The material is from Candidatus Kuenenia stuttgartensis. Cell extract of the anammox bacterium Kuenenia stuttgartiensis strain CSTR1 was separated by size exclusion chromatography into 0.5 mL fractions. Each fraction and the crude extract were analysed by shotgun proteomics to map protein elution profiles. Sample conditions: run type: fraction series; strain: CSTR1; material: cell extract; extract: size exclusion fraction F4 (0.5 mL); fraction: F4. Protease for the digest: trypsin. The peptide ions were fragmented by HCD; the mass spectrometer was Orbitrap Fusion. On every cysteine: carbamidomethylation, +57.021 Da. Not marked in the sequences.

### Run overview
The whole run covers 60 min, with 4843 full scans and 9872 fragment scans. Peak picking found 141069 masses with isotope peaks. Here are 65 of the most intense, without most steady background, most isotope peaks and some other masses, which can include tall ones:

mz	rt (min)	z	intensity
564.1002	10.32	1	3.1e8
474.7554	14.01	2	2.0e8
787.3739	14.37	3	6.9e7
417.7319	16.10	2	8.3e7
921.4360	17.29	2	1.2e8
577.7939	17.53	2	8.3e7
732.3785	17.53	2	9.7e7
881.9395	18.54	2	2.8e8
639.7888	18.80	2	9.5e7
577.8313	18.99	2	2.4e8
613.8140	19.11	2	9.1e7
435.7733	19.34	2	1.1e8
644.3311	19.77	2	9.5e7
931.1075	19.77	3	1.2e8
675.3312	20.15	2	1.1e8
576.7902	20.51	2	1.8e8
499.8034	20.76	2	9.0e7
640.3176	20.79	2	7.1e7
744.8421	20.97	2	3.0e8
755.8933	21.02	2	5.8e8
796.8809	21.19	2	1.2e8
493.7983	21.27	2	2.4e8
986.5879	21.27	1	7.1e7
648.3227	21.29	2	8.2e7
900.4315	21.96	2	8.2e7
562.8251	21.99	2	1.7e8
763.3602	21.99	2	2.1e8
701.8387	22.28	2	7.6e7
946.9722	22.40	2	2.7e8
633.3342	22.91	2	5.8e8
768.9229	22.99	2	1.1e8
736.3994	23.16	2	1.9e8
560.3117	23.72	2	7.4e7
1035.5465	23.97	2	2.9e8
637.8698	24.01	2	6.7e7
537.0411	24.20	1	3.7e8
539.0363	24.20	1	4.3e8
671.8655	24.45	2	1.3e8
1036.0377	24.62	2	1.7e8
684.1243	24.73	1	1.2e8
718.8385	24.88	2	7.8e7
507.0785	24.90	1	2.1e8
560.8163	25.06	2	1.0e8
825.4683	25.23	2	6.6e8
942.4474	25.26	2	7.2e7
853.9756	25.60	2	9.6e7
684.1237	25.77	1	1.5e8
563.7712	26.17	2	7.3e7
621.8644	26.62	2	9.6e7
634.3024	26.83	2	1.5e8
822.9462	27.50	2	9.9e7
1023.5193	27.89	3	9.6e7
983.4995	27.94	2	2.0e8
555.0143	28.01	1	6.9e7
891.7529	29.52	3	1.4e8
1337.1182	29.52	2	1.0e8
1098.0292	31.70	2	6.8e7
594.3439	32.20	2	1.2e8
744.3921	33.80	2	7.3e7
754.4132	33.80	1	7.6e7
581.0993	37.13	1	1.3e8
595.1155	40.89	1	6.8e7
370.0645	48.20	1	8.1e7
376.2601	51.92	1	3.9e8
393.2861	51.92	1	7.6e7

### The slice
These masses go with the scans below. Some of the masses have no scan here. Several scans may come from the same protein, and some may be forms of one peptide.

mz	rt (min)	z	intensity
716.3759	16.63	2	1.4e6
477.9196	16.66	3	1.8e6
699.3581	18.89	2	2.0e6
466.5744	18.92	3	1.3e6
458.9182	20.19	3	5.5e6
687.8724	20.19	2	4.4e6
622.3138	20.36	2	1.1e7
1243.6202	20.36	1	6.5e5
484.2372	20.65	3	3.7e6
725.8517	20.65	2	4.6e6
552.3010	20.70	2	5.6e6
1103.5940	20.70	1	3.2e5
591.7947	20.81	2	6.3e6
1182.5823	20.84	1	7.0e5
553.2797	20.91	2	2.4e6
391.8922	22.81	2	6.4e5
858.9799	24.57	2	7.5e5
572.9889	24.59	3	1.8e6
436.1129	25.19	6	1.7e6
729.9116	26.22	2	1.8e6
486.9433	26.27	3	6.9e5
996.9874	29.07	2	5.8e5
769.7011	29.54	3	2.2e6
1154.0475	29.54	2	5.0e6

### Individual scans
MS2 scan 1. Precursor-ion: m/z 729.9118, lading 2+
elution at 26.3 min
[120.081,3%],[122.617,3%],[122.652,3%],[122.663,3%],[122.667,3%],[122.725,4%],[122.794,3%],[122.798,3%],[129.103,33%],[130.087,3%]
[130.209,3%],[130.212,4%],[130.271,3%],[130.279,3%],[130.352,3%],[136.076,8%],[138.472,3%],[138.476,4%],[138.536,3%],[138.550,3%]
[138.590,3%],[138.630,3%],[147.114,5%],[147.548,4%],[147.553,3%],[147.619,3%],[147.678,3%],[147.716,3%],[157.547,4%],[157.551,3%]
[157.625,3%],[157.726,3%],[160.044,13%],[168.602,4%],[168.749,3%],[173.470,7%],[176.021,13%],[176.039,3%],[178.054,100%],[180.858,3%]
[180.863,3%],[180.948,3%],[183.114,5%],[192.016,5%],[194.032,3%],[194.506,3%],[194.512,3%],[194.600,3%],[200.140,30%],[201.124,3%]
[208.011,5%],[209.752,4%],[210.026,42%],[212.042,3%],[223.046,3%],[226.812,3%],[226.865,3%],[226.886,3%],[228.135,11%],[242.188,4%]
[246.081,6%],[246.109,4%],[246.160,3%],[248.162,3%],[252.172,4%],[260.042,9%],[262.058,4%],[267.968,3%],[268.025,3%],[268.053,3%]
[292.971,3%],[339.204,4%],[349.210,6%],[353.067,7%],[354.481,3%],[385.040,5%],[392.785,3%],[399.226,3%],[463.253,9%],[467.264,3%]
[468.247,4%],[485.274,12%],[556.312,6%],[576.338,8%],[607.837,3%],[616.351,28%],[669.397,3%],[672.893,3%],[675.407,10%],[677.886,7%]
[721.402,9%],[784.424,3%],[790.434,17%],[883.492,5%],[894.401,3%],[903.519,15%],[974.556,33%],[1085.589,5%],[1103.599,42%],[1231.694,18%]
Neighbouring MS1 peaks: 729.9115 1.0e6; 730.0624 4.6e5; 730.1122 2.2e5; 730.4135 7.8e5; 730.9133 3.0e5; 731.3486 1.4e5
Interpreted peaks:
147.114 y1 +K
248.162 y2 +T
349.210 y3 +T
463.253 y4 +N
576.338 y5 +L
675.407 y6 +V
790.434 y7 +D
903.519 y8 +I
974.556 y9 +A
1103.599 y10 +E
1231.694 y11 +K
616.351 y11²⁺
672.893 y12²⁺ +L
228.135 b2 +NL
485.274 b4 +KE
556.312 b5 +A
669.397 b6 +I
784.424 b7 +D
883.492 b8 +V
129.103 y1-H2O
130.087 y1-NH3
1085.589 y10-H2O
607.837 y11-NH3²⁺
339.204 b3-NH3
467.264 b4-H2O
468.247 b4-NH3
200.140 a2
721.402 precursor-NH3²⁺
242.188 internal LK
399.226 internal AIDV
Top candidate: NLKEAIDVLNTTK (prob. 0.99)
From: DUF4340 domain-containing protein (KsCSTR_20450, Q1Q2S8, Kuenenia stuttgartiensis)

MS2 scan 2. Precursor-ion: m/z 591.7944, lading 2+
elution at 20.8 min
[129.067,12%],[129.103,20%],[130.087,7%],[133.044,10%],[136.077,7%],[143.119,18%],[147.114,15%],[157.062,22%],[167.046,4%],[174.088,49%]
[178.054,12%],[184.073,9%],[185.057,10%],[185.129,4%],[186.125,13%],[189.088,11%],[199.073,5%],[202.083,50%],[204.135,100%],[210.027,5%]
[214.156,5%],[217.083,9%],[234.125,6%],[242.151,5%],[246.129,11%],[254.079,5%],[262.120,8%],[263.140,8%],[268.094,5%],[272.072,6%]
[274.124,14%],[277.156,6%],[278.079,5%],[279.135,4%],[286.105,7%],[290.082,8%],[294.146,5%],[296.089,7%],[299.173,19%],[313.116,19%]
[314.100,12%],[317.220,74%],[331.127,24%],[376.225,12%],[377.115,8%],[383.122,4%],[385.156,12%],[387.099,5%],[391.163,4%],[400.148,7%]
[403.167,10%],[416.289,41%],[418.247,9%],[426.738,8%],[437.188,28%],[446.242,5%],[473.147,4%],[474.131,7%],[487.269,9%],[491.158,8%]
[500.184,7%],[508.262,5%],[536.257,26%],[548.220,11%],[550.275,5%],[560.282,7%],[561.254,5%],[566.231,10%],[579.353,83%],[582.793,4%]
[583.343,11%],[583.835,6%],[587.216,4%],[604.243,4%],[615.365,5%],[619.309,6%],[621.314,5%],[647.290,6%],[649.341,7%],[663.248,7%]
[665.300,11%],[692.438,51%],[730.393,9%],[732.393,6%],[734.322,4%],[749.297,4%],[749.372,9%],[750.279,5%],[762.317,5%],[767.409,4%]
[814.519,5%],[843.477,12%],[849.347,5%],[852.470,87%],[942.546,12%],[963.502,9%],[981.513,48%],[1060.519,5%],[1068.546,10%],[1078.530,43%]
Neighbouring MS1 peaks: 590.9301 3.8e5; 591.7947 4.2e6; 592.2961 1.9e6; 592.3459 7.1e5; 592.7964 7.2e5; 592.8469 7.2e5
Interpreted peaks:
147.114 y1 +K
204.135 y2 +G
317.220 y3 +I
416.289 y4 +V
579.353 y5 +Y
692.438 y6 +I
852.470 y7 +C
426.738 y7²⁺
981.513 y8 +E
1068.546 y9 +S
202.083 b2 +NS
331.127 b3 +E
491.158 b4 +C
604.243 b5 +I
129.103 y1-H2O
130.087 y1-NH3
186.125 y2-H2O
963.502 y8-H2O
184.073 b2-H2O
185.057 b2-NH3
313.116 b3-H2O
314.100 b3-NH3
473.147 b4-H2O
474.131 b4-NH3
587.216 b5-NH3
749.297 b6-H2O
750.279 b6-NH3
849.347 b7-NH3
174.088 a2
582.793 precursor-H2O²⁺
189.088 internal SE-CO
199.073 internal SE-H2O
217.083 internal SE
246.129 internal CI-CO
263.140 internal YV
272.072 internal EC-H2O
274.124 internal CI
277.156 internal IY
290.082 internal EC
376.225 internal IYV
377.115 internal SEC
385.156 internal ECI-H2O
403.167 internal ECI
437.188 internal CIY
536.257 internal CIYV
566.231 internal ECIY
133.044 imm. C(cam)
136.077 imm. Y
Top candidate: NSECIYVIGK (prob. 0.99)
From: DUF4340 domain-containing protein (KsCSTR_20450, Q1Q2S8, Kuenenia stuttgartiensis)

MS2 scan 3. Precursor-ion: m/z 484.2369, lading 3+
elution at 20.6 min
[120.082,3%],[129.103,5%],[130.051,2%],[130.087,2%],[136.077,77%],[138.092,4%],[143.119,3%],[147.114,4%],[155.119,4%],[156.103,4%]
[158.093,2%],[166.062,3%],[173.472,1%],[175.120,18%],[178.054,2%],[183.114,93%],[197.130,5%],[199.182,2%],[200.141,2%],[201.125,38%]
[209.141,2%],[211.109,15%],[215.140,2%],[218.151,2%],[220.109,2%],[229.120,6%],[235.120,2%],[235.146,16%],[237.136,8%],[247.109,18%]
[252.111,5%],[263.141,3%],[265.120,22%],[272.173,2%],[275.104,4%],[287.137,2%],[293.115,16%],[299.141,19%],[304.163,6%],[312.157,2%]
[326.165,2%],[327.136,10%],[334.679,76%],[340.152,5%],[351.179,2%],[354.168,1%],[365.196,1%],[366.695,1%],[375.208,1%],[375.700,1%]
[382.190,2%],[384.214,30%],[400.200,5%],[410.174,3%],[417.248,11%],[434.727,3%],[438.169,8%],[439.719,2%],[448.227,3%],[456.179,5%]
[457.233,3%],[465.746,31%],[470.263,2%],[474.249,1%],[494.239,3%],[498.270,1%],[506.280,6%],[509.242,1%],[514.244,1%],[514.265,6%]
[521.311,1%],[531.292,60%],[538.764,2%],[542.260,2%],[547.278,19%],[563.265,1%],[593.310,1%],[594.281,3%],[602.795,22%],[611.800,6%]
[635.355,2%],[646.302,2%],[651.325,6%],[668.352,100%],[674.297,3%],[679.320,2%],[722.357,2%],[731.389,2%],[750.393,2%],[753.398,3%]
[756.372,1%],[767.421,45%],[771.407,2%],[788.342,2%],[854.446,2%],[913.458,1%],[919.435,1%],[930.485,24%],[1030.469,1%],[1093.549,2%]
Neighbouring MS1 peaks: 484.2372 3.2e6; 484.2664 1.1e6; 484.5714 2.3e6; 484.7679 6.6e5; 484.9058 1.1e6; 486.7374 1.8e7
Interpreted peaks:
175.120 y1 +R
304.163 y2 +E
417.248 y3 +L
531.292 y4 +N
668.352 y5 +H
334.679 y5²⁺
767.421 y6 +V
384.214 y6²⁺
930.485 y7 +Y
465.746 y7²⁺
1093.549 y8 +Y
547.278 y8²⁺
611.800 y9²⁺ +E
229.120 b2 +EV
158.093 y1-NH3
287.137 y2-NH3
514.265 y4-NH3
651.325 y5-NH3
326.165 y5-NH3²⁺
750.393 y6-NH3
375.208 y6-H2O²⁺
375.700 y6-NH3²⁺
913.458 y7-NH3
457.233 y7-NH3²⁺
538.764 y8-NH3²⁺
602.795 y9-H2O²⁺
211.109 b2-H2O
340.152 b3-H2O
201.125 a2
209.141 internal VH-CO
235.146 internal YV-CO
237.136 internal VH
252.111 internal HN
263.141 internal YV
265.120 internal EY-CO
275.104 internal EY-H2O
293.115 internal EY
299.141 internal YY-CO
327.136 internal YY
351.179 internal VHN
365.196 internal HNL
400.200 internal YVH
438.169 internal EYY-H2O
456.179 internal EYY
494.239 internal HNLE
514.244 internal YVHN
563.265 internal YYVH
136.077 imm. Y
Top candidate: EVEYYVHNLER (prob. 0.99)
From: DUF4340 domain-containing protein (KsCSTR_20450, Q1Q2S8, Kuenenia stuttgartiensis)

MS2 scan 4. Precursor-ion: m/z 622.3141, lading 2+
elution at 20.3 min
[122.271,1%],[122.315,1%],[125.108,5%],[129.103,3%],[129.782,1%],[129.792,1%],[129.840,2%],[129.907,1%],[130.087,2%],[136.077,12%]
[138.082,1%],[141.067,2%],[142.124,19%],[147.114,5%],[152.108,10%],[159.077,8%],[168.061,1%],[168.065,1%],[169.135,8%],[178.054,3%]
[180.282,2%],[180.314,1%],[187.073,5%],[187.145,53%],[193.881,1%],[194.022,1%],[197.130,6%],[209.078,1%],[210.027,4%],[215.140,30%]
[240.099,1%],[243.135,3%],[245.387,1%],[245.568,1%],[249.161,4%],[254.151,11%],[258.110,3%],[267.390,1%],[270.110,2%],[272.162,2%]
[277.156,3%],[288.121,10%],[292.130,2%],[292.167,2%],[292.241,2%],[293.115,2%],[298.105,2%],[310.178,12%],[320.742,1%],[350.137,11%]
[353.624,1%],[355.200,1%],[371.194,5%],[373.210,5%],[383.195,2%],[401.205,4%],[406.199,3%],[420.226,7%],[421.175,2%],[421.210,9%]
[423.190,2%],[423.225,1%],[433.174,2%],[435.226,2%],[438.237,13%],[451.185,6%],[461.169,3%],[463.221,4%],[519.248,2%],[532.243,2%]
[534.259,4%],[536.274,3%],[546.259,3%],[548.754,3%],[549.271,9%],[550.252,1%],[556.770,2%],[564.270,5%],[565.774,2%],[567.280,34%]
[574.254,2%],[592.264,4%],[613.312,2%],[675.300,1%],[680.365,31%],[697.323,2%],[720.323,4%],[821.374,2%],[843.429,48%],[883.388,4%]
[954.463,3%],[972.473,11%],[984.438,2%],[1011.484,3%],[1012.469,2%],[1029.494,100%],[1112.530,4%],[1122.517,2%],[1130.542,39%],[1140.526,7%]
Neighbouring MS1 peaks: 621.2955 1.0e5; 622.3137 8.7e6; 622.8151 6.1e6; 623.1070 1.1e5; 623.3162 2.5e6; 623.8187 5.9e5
Interpreted peaks:
147.114 y1 +K
310.178 y2 +Y
438.237 y3 +Q
567.280 y4 +E
680.365 y5 +I
843.429 y6 +Y
972.473 y7 +E
1029.494 y8 +G
1130.542 y9 +T
565.774 y9²⁺
215.140 b2 +LT
272.162 b3 +G
401.205 b4 +E
564.270 b5 +Y
129.103 y1-H2O
130.087 y1-NH3
292.167 y2-H2O
420.226 y3-H2O
421.210 y3-NH3
549.271 y4-H2O
550.252 y4-NH3
954.463 y7-H2O
1011.484 y8-H2O
1012.469 y8-NH3
1112.530 y9-H2O
556.770 y9-H2O²⁺
197.130 b2-H2O
254.151 b3-H2O
383.195 b4-H2O
546.259 b5-H2O
187.145 a2
373.210 a4
536.274 a5
613.312 precursor-H2O²⁺
141.067 internal TG-H2O
159.077 internal TG
187.073 internal GE
240.099 internal EQ-H2O
243.135 internal IE
249.161 internal YI-CO
258.110 internal EQ
270.110 internal TGE-H2O
277.156 internal YI
288.121 internal TGE
292.130 internal QY
293.115 internal EY
350.137 internal GEY
371.194 internal IEQ
406.199 internal EYI
421.175 internal EQY
451.185 internal TGEY
463.221 internal GEYI
534.259 internal YIEQ
136.077 imm. Y
Top candidate: LTGEYIEQYK (prob. 0.99)
From: DUF4340 domain-containing protein (KsCSTR_20450, Q1Q2S8, Kuenenia stuttgartiensis)

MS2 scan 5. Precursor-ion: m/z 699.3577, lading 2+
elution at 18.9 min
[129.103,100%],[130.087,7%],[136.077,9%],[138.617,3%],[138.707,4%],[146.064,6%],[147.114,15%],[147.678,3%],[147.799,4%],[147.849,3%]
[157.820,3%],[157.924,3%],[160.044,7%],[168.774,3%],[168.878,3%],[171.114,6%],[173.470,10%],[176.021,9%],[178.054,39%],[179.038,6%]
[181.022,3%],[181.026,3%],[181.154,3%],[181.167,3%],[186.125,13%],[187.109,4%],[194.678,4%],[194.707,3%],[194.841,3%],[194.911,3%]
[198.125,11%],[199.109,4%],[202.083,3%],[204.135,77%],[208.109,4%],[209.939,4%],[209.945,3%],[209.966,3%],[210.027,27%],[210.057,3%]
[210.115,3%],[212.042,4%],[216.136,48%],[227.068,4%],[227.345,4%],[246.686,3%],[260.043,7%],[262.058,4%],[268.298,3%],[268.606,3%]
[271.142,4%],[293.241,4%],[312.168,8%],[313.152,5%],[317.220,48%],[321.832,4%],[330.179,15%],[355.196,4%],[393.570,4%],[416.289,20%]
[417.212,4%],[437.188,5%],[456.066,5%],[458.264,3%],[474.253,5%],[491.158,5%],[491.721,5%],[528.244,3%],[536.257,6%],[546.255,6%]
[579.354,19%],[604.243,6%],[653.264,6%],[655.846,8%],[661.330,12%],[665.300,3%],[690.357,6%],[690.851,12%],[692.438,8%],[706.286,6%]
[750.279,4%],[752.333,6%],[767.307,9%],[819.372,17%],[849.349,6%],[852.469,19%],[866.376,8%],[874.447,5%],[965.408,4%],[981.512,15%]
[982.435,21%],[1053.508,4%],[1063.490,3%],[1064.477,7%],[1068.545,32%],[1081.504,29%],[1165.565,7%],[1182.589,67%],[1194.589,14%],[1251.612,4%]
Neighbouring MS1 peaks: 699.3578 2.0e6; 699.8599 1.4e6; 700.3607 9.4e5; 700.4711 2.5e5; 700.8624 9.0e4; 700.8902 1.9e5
Relative to scan 2, the neutral mass is about 215.13 Da heavier. Recurring here: scan 2's y2, y3, y4, y5, y6, y7, y8 and y9. Moved by the same mass: scan 2's b2 to 417.212 (b4 here), b3 to 546.255 (b5 here), b4 to 706.286 (b6 here), b5 to 819.372 (b7 here).
Interpreted peaks:
147.114 y1 +K
204.135 y2 +G
317.220 y3 +I
416.289 y4 +V
579.354 y5 +Y
692.438 y6 +I
852.469 y7 +C
981.512 y8 +E
1068.545 y9 +S
1182.589 y10 +N
655.846 y11²⁺ +K
216.136 b2 +SK
330.179 b3 +N
417.212 b4 +S
546.255 b5 +E
706.286 b6 +C
819.372 b7 +I
982.435 b8 +Y
491.721 b8²⁺
1081.504 b9 +V
1194.589 b10 +I
1251.612 b11 +G
129.103 y1-H2O
130.087 y1-NH3
186.125 y2-H2O
187.109 y2-NH3
1165.565 y10-NH3
198.125 b2-H2O
199.109 b2-NH3
312.168 b3-H2O
313.152 b3-NH3
528.244 b5-H2O
965.408 b8-NH3
1063.490 b9-H2O
1064.477 b9-NH3
1053.508 a9
690.357 precursor-H2O²⁺
690.851 precursor-NH3²⁺
171.114 internal IG
202.083 internal NS
437.188 internal CIY
491.158 internal NSEC
536.257 internal CIYV
136.077 imm. Y
Top candidate: SKNSECIYVIGK (prob. 0.99)
From: DUF4340 domain-containing protein (KsCSTR_20450, Q1Q2S8, Kuenenia stuttgartiensis)

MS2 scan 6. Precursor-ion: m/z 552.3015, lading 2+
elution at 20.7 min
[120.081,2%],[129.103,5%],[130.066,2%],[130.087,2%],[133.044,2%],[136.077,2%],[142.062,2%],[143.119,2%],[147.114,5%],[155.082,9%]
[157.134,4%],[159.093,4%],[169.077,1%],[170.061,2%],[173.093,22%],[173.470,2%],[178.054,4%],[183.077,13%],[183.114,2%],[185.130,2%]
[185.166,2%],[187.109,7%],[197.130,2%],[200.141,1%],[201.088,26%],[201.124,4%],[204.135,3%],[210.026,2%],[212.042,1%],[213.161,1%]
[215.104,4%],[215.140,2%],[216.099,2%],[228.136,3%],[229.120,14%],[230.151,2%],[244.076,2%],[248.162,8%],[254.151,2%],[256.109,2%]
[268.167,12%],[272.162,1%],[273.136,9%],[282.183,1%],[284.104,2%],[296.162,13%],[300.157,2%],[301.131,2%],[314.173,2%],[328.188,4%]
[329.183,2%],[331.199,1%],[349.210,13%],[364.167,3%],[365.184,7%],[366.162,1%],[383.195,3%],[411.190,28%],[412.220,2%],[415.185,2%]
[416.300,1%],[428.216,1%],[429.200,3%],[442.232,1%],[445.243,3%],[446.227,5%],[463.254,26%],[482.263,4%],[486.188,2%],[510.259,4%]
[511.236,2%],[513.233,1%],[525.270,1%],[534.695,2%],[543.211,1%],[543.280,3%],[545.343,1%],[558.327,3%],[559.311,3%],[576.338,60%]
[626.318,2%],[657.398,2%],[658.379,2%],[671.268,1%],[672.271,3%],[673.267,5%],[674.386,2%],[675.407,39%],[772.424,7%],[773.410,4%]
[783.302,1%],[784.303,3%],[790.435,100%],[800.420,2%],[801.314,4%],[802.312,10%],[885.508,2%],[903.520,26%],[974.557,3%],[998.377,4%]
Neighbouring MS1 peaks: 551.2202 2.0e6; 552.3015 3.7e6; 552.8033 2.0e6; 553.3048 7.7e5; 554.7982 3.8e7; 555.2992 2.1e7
Against scan 1, the neutral mass is about 355.22 Da lighter. Shared peaks include scan 1's y2, y3, y4, y5, y6, y7, y8 and y9. Moved by the same mass: that scan's b5 to 201.088 (b2 here), b6 to 314.173 (b3 here), b7 to 429.200 (b4 here).
Interpreted peaks:
147.114 y1 +K
248.162 y2 +T
349.210 y3 +T
463.254 y4 +N
576.338 y5 +L
675.407 y6 +V
790.435 y7 +D
903.520 y8 +I
974.557 y9 +A
201.088 b2 +EA
314.173 b3 +I
429.200 b4 +D
129.103 y1-H2O
130.087 y1-NH3
230.151 y2-H2O
331.199 y3-H2O
445.243 y4-H2O
446.227 y4-NH3
558.327 y5-H2O
559.311 y5-NH3
657.398 y6-H2O
658.379 y6-NH3
772.424 y7-H2O
773.410 y7-NH3
885.508 y8-H2O
183.077 b2-H2O
296.162 b3-H2O
411.190 b4-H2O
510.259 b5-H2O
173.093 a2
157.134 internal AI-CO
185.130 internal AI
185.166 internal VL-CO
187.109 internal DV-CO
200.141 internal LN-CO
201.124 internal ID-CO
213.161 internal VL
215.104 internal DV
216.099 internal NT
228.136 internal LN
229.120 internal ID
300.157 internal AID
328.188 internal IDV
329.183 internal LNT
442.232 internal DVLN
Top candidate: EAIDVLNTTK (prob. 0.99)
From: DUF4340 domain-containing protein (KsCSTR_20450, Q1Q2S8, Kuenenia stuttgartiensis)

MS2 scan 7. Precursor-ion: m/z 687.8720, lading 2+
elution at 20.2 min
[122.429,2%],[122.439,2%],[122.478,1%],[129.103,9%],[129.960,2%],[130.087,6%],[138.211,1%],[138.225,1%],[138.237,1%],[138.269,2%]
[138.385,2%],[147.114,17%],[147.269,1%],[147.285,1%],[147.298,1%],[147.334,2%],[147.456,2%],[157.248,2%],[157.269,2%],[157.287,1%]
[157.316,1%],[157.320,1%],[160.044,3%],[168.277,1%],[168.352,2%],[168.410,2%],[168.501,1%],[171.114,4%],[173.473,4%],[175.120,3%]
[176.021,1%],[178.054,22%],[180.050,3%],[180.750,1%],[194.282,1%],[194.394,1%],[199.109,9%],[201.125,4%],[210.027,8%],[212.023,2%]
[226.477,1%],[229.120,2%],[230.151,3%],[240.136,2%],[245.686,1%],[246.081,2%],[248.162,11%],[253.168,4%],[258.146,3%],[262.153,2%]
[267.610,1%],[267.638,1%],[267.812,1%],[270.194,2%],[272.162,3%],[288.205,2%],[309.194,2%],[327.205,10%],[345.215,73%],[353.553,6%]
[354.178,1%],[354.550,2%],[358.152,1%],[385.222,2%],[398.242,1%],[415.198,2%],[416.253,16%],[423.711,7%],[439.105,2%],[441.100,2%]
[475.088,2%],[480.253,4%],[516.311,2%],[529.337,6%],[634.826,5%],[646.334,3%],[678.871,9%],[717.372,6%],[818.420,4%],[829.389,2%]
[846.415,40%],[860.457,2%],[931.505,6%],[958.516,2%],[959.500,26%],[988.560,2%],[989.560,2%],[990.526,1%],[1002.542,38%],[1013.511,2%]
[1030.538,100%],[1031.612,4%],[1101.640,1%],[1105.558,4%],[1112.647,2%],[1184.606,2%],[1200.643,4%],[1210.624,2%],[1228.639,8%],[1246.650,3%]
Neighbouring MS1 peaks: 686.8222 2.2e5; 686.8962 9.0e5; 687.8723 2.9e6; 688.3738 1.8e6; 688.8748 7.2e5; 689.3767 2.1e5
Interpreted peaks:
147.114 y1 +K
248.162 y2 +T
345.215 y3 +P
416.253 y4 +A
529.337 y5 +L
990.526 y9
1105.558 y10 +D
270.194 b2 +IR
385.222 b3 +D
646.334 b5 +FN
717.372 b6 +A
846.415 b7 +E
423.711 b7²⁺
959.500 b8 +L
480.253 b8²⁺
1030.538 b9 +A
1228.639 b11 +PT
129.103 y1-H2O
130.087 y1-NH3
230.151 y2-H2O
327.205 y3-H2O
398.242 y4-H2O
253.168 b2-NH3
829.389 b7-NH3
415.198 b7-NH3²⁺
1013.511 b9-NH3
1210.624 b11-H2O
818.420 a7
931.505 a8
1002.542 a9
1200.643 a11
678.871 precursor-H2O²⁺
171.114 internal PT-CO
199.109 internal PT
Top candidate: IRDFNAELAPTK (prob. 0.99)
From: DUF4340 domain-containing protein (KsCSTR_20450, Q1Q2S8, Kuenenia stuttgartiensis)

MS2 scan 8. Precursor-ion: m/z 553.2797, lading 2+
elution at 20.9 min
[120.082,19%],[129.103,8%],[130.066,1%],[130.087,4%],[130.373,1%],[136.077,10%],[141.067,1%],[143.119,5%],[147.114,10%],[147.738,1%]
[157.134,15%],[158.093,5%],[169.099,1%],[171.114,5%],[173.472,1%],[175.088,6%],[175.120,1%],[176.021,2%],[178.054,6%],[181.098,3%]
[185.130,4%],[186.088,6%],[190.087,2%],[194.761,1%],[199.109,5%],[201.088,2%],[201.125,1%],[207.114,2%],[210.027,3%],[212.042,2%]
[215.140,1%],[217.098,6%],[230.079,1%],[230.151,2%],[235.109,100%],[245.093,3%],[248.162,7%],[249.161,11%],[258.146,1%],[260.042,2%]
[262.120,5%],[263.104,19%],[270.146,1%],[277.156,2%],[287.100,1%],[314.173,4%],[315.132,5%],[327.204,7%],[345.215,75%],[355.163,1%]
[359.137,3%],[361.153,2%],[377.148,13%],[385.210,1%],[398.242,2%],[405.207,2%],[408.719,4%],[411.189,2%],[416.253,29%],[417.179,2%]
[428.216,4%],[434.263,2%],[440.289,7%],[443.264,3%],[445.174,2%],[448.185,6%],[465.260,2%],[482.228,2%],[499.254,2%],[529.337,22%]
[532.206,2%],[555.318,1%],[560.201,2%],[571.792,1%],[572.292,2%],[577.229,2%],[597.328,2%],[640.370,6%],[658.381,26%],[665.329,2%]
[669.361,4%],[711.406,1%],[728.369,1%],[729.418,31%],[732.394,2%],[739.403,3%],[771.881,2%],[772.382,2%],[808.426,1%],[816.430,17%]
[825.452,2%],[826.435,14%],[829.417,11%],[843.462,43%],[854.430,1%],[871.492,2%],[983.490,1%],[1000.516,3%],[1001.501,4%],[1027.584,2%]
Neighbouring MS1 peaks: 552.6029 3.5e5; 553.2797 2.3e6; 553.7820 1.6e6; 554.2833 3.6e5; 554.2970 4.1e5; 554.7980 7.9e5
Relative to scan 7, this peptide measures about 269.18 Da lighter. Shared peaks include scan 7's y1, y2, y3, y4 and y5. Moved by the same mass: that scan's b5 to 377.148 (b3 here), b6 to 448.185 (b4 here), b7 to 577.229 (b5 here).
Interpreted peaks:
147.114 y1 +K
248.162 y2 +T
345.215 y3 +P
416.253 y4 +A
529.337 y5 +L
658.381 y6 +E
729.418 y7 +A
843.462 y8 +N
263.104 b2 +DF
377.148 b3 +N
448.185 b4 +A
577.229 b5 +E
129.103 y1-H2O
130.087 y1-NH3
230.151 y2-H2O
327.204 y3-H2O
398.242 y4-H2O
640.370 y6-H2O
711.406 y7-H2O
825.452 y8-H2O
826.435 y8-NH3
245.093 b2-H2O
359.137 b3-H2O
560.201 b5-NH3
235.109 a2
157.134 internal LA-CO
158.093 internal NA-CO
169.099 internal AP
171.114 internal PT-CO
181.098 internal PT-H2O
185.130 internal LA
186.088 internal NA
199.109 internal PT
201.088 internal AE
262.120 internal FN
270.146 internal APT
314.173 internal AEL
315.132 internal NAE
385.210 internal AELA
428.216 internal NAEL
120.082 imm. F
Top candidate: DFNAELAPTK (prob. 0.99)
From: DUF4340 domain-containing protein (KsCSTR_20450, Q1Q2S8, Kuenenia stuttgartiensis)

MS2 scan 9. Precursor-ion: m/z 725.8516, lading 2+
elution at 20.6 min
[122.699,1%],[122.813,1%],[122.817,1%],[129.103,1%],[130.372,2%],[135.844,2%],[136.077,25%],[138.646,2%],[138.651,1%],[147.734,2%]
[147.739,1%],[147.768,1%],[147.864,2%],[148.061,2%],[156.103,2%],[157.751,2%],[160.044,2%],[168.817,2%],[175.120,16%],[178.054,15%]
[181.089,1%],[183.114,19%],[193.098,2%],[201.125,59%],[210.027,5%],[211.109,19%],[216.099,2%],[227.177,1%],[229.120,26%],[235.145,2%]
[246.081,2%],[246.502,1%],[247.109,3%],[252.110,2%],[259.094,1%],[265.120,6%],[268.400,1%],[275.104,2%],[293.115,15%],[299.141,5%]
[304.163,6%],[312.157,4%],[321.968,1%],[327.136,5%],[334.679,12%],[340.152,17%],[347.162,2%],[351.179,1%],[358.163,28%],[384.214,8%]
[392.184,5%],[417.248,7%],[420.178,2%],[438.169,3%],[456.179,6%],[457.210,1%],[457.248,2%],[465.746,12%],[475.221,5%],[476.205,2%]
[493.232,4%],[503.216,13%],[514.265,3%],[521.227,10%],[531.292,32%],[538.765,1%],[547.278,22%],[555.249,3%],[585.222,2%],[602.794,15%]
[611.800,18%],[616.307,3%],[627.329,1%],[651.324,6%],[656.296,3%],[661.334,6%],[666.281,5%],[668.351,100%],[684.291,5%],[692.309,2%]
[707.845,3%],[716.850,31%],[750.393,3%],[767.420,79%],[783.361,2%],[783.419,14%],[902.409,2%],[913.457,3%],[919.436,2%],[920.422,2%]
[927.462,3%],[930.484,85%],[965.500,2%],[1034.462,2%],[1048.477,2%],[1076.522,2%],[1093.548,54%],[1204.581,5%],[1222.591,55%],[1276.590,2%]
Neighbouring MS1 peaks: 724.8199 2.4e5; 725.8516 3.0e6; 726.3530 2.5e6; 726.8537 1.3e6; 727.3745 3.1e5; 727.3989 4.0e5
Same neutral mass as scan 3, at another charge and at about the same time. Recurring here: that scan's y5²⁺, y6, y6²⁺, y7, y7²⁺, y8, y8²⁺ and y9²⁺.
Interpreted peaks:
175.120 y1 +R
304.163 y2 +E
417.248 y3 +L
531.292 y4 +N
668.351 y5 +H
334.679 y5²⁺
767.420 y6 +V
384.214 y6²⁺
930.484 y7 +Y
465.746 y7²⁺
1093.548 y8 +Y
547.278 y8²⁺
1222.591 y9 +E
611.800 y9²⁺
661.334 y10²⁺ +V
229.120 b2 +EV
358.163 b3 +E
521.227 b4 +Y
684.291 b5 +Y
783.361 b6 +V
920.422 b7 +H
1034.462 b8 +N
1276.590 b10 +LE
514.265 y4-NH3
651.324 y5-NH3
750.393 y6-NH3
913.457 y7-NH3
1076.522 y8-NH3
538.765 y8-NH3²⁺
1204.581 y9-H2O
602.794 y9-H2O²⁺
211.109 b2-H2O
340.152 b3-H2O
503.216 b4-H2O
666.281 b5-H2O
902.409 b7-H2O
201.125 a2
493.232 a4
656.296 a5
716.850 precursor-H2O²⁺
252.110 internal HN
265.120 internal EY-CO
275.104 internal EY-H2O
293.115 internal EY
299.141 internal YY-CO
327.136 internal YY
351.179 internal VHN
392.184 internal VEY
438.169 internal EYY-H2O
456.179 internal EYY
555.249 internal VEYY
136.077 imm. Y
Top candidate: EVEYYVHNLER (prob. 0.99)
From: DUF4340 domain-containing protein (KsCSTR_20450, Q1Q2S8, Kuenenia stuttgartiensis)

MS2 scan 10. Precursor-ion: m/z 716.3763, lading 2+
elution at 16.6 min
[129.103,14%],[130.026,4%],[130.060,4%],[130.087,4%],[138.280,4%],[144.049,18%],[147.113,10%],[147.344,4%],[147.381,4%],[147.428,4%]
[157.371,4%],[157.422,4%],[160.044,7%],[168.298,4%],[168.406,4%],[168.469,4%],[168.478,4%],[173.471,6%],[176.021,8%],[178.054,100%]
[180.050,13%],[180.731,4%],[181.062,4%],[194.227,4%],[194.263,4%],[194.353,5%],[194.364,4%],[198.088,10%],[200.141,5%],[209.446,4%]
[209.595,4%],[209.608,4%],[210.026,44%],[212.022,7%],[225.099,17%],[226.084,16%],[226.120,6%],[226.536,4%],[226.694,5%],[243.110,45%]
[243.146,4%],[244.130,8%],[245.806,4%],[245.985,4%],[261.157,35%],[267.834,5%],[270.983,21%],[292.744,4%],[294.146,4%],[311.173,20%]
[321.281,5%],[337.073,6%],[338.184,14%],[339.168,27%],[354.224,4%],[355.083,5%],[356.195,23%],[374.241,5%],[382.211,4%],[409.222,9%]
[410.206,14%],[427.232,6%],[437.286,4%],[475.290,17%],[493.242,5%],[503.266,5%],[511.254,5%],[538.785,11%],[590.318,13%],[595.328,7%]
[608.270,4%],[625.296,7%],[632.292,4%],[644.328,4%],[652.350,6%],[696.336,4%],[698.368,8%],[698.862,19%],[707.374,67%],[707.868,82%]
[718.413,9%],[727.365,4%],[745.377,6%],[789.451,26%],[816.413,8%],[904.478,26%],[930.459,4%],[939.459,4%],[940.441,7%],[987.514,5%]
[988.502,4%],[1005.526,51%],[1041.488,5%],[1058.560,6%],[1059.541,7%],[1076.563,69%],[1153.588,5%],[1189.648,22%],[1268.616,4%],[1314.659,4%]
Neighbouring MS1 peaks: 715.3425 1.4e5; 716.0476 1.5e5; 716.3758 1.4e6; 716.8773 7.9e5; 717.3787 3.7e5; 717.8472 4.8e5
Interpreted peaks:
147.113 y1 +K
261.157 y2 +N
374.241 y3 +I
475.290 y4 +T
590.318 y5 +D
718.413 y6 +K
789.451 y7 +A
904.478 y8 +D
1005.526 y9 +T
503.266 y9²⁺
1076.563 y10 +A
538.785 y10²⁺
1189.648 y11 +I
595.328 y11²⁺
652.350 y12²⁺ +N
243.110 b2 +QN
356.195 b3 +I
427.232 b4 +A
129.103 y1-H2O
130.087 y1-NH3
243.146 y2-H2O
244.130 y2-NH3
987.514 y9-H2O
988.502 y9-NH3
1058.560 y10-H2O
1059.541 y10-NH3
225.099 b2-H2O
226.084 b2-NH3
338.184 b3-H2O
339.168 b3-NH3
409.222 b4-H2O
410.206 b4-NH3
511.254 b5-NH3
625.296 b6-H2O
696.336 b7-H2O
939.459 b9-H2O
940.441 b9-NH3
1041.488 b10-NH3
1153.588 b11-H2O
1268.616 b12-NH3
707.374 precursor-H2O²⁺
707.868 precursor-NH3²⁺
200.141 internal AK
Top candidate: QNIATDAKDTINK (prob. 0.99)
From: DUF4340 domain-containing protein (KsCSTR_20450, Q1Q2S8, Kuenenia stuttgartiensis)

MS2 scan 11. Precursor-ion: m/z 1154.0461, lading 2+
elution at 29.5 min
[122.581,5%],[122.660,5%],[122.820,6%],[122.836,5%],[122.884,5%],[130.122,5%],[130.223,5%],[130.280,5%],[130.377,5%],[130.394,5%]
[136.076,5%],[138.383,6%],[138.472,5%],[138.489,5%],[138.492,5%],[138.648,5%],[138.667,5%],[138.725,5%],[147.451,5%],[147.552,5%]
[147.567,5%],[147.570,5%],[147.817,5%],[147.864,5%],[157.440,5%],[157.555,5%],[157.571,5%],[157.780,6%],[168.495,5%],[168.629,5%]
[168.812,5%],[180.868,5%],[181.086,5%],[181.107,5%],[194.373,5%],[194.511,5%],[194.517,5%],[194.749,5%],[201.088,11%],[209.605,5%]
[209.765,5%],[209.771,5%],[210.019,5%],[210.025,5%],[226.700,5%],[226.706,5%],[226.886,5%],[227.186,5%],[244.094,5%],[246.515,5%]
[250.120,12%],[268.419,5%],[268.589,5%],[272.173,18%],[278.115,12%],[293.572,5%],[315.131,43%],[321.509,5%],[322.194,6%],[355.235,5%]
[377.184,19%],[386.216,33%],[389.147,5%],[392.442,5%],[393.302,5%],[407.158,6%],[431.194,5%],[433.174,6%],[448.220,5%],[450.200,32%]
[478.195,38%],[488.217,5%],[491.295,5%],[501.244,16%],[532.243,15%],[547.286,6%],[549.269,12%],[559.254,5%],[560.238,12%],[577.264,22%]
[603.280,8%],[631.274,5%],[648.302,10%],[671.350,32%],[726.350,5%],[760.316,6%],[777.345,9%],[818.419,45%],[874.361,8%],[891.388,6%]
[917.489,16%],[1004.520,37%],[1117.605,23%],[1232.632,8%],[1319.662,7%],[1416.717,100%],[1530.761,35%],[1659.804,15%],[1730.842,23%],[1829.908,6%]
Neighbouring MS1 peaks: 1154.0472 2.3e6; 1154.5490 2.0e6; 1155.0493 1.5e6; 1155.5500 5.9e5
Interpreted peaks:
272.173 y2 +PR
386.216 y3 +N
501.244 y4 +D
671.350 y6 +GL
818.419 y7 +F
917.489 y8 +V
1004.520 y9 +S
1117.605 y10 +L
1232.632 y11 +D
1319.662 y12 +S
1416.717 y13 +P
1530.761 y14 +N
1659.804 y15 +E
1730.842 y16 +A
1829.908 y17 +V
201.088 b2 +AE
315.131 b3 +N
478.195 b4 +Y
577.264 b5 +V
648.302 b6 +A
777.345 b7 +E
891.388 b8 +N
559.254 b5-H2O
560.238 b5-NH3
631.274 b6-NH3
760.316 b7-NH3
874.361 b8-NH3
450.200 a4
549.269 a5
244.094 internal EN
250.120 internal NY-CO
278.115 internal NY
377.184 internal NYV
389.147 internal ENY-H2O
407.158 internal ENY
448.220 internal NYVA
136.076 imm. Y
Top candidate: AENYVAENPSDLSVFGLDNPR (prob. 0.99)
From: DUF4340 domain-containing protein (KsCSTR_20450, Q1Q2S8, Kuenenia stuttgartiensis)

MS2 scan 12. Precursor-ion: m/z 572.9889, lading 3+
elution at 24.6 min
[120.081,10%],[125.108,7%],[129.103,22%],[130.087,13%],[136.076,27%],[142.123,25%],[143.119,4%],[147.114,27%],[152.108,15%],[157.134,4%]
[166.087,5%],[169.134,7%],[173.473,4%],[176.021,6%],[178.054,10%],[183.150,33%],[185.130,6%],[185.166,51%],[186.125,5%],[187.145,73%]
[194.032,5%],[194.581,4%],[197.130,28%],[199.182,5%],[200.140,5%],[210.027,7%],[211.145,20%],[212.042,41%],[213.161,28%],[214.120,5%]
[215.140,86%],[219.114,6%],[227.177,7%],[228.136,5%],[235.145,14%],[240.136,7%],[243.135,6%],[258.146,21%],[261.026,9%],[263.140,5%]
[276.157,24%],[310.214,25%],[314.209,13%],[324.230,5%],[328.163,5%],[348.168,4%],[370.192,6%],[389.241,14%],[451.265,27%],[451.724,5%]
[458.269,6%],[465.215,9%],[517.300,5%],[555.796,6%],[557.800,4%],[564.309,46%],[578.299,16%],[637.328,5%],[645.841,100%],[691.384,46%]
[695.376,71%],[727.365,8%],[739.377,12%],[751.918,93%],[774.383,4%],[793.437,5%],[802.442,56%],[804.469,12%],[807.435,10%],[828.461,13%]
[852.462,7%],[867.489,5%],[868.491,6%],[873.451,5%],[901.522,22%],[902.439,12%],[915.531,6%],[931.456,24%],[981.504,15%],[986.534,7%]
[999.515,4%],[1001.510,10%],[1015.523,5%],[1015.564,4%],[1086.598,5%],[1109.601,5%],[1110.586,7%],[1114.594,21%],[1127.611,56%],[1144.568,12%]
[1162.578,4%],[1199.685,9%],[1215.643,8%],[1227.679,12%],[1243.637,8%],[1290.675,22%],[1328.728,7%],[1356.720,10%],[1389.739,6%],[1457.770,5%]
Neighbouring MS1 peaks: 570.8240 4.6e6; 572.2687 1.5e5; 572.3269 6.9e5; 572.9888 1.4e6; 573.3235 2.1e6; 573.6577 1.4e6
Interpreted peaks:
147.114 y1 +K
276.157 y2 +E
389.241 y3 +I
517.300 y4 +Q
915.531 y7 +REI
458.269 y7²⁺
1127.611 y9 +PD
564.309 y9²⁺
1290.675 y10 +Y
645.841 y10²⁺
1389.739 y11 +V
695.376 y11²⁺
751.918 y12²⁺ +L
215.140 b2 +LT
802.442 b7
1328.728 b11
129.103 y1-H2O
130.087 y1-NH3
258.146 y2-H2O
1109.601 y9-H2O
1110.586 y9-NH3
555.796 y9-NH3²⁺
637.328 y10-NH3²⁺
793.437 y13-H2O²⁺
197.130 b2-H2O
310.214 b3-H2O
187.145 a2
185.166 internal LV-CO
213.161 internal LV
235.145 internal VY-CO
243.135 internal EI
263.140 internal VY
314.209 internal TLV
739.377 internal PDREIQ
136.076 imm. Y
Top candidate: LTLVYPDREIQIEK (prob. 0.99)
From: DUF4340 domain-containing protein (KsCSTR_20450, Q1Q2S8, Kuenenia stuttgartiensis)

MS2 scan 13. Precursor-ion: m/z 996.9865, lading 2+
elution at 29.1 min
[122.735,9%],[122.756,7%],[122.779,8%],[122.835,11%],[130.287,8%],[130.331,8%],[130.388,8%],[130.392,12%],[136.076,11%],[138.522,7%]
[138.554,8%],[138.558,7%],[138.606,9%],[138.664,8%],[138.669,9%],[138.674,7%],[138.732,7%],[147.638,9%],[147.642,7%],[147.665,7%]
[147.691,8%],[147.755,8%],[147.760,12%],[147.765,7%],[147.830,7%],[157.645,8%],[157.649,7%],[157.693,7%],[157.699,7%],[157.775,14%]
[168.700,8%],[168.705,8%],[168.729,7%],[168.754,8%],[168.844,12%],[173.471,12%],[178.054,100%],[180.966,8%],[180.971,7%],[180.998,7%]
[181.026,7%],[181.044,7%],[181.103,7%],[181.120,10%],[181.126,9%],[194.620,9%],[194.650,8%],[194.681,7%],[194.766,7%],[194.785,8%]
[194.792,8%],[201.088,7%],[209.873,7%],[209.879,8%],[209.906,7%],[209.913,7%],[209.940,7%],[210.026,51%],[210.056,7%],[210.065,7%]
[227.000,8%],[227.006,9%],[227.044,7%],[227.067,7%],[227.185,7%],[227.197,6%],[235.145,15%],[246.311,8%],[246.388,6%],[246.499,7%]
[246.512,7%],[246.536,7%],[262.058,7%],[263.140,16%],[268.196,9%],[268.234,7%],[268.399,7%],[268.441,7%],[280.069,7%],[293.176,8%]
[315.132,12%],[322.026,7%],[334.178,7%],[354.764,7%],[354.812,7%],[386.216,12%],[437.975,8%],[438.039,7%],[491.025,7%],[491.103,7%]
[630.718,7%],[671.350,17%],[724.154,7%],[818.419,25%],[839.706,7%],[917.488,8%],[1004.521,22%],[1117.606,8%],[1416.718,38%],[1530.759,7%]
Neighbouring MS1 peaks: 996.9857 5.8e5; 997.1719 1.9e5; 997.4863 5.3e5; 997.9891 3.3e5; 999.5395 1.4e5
Against scan 11, this peptide measures about 314.12 Da lighter. Shared peaks include that scan's y3, y6, y7, y8, y9, y10, y13 and y14. Moved by the same mass: that scan's b5 to 263.140 (b2 here), b6 to 334.178 (b3 here).
Interpreted peaks:
386.216 y3 +NPR
671.350 y6 +GLD
818.419 y7 +F
917.488 y8 +V
1004.521 y9 +S
1117.606 y10 +L
1416.718 y13 +PSD
1530.759 y14 +N
263.140 b2 +YV
334.178 b3 +A
235.145 a2
136.076 imm. Y
Top candidate: YVAENPSDLSVFGLDNPR (prob. 0.99)
From: DUF4340 domain-containing protein (KsCSTR_20450, Q1Q2S8, Kuenenia stuttgartiensis)

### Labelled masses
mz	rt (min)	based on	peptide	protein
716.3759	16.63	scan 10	QNIATDAKDTINK	DUF4340 domain-containing protein (Q1Q2S8)
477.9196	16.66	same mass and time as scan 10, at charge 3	QNIATDAKDTINK	DUF4340 domain-containing protein (Q1Q2S8)
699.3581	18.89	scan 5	SKNSECIYVIGK	DUF4340 domain-containing protein (Q1Q2S8)
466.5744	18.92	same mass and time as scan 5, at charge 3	SKNSECIYVIGK	DUF4340 domain-containing protein (Q1Q2S8)
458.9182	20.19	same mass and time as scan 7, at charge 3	IRDFNAELAPTK	DUF4340 domain-containing protein (Q1Q2S8)
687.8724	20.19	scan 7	IRDFNAELAPTK	DUF4340 domain-containing protein (Q1Q2S8)
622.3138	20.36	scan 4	LTGEYIEQYK	DUF4340 domain-containing protein (Q1Q2S8)
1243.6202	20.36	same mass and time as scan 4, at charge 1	LTGEYIEQYK	DUF4340 domain-containing protein (Q1Q2S8)
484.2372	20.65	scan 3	EVEYYVHNLER	DUF4340 domain-containing protein (Q1Q2S8)
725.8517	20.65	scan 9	EVEYYVHNLER	DUF4340 domain-containing protein (Q1Q2S8)
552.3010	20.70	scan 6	EAIDVLNTTK	DUF4340 domain-containing protein (Q1Q2S8)
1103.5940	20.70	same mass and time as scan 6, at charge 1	EAIDVLNTTK	DUF4340 domain-containing protein (Q1Q2S8)
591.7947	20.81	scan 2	NSECIYVIGK	DUF4340 domain-containing protein (Q1Q2S8)
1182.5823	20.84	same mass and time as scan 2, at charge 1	NSECIYVIGK	DUF4340 domain-containing protein (Q1Q2S8)
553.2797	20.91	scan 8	DFNAELAPTK	DUF4340 domain-containing protein (Q1Q2S8)
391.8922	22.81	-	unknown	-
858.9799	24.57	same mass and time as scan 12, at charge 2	LTLVYPDREIQIEK	DUF4340 domain-containing protein (Q1Q2S8)
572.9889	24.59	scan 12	LTLVYPDREIQIEK	DUF4340 domain-containing protein (Q1Q2S8)
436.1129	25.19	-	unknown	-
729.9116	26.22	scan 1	NLKEAIDVLNTTK	DUF4340 domain-containing protein (Q1Q2S8)
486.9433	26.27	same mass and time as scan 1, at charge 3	NLKEAIDVLNTTK	DUF4340 domain-containing protein (Q1Q2S8)
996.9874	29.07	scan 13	YVAENPSDLSVFGLDNPR	DUF4340 domain-containing protein (Q1Q2S8)
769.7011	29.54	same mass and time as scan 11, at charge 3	AENYVAENPSDLSVFGLDNPR	DUF4340 domain-containing protein (Q1Q2S8)
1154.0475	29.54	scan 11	AENYVAENPSDLSVFGLDNPR	DUF4340 domain-containing protein (Q1Q2S8)

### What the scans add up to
- Scans 1, 2, 3, 4, 5, 6, 7, 8, 9, 10, 11, 12 and 13: 12 peptides of DUF4340 domain-containing protein (KsCSTR_20450, Q1Q2S8, Kuenenia stuttgartiensis). These scans cover residues 533-553, 571-583, 622-633, 645-658, 677-697, 739-750 and 771-783 of its 809 residues.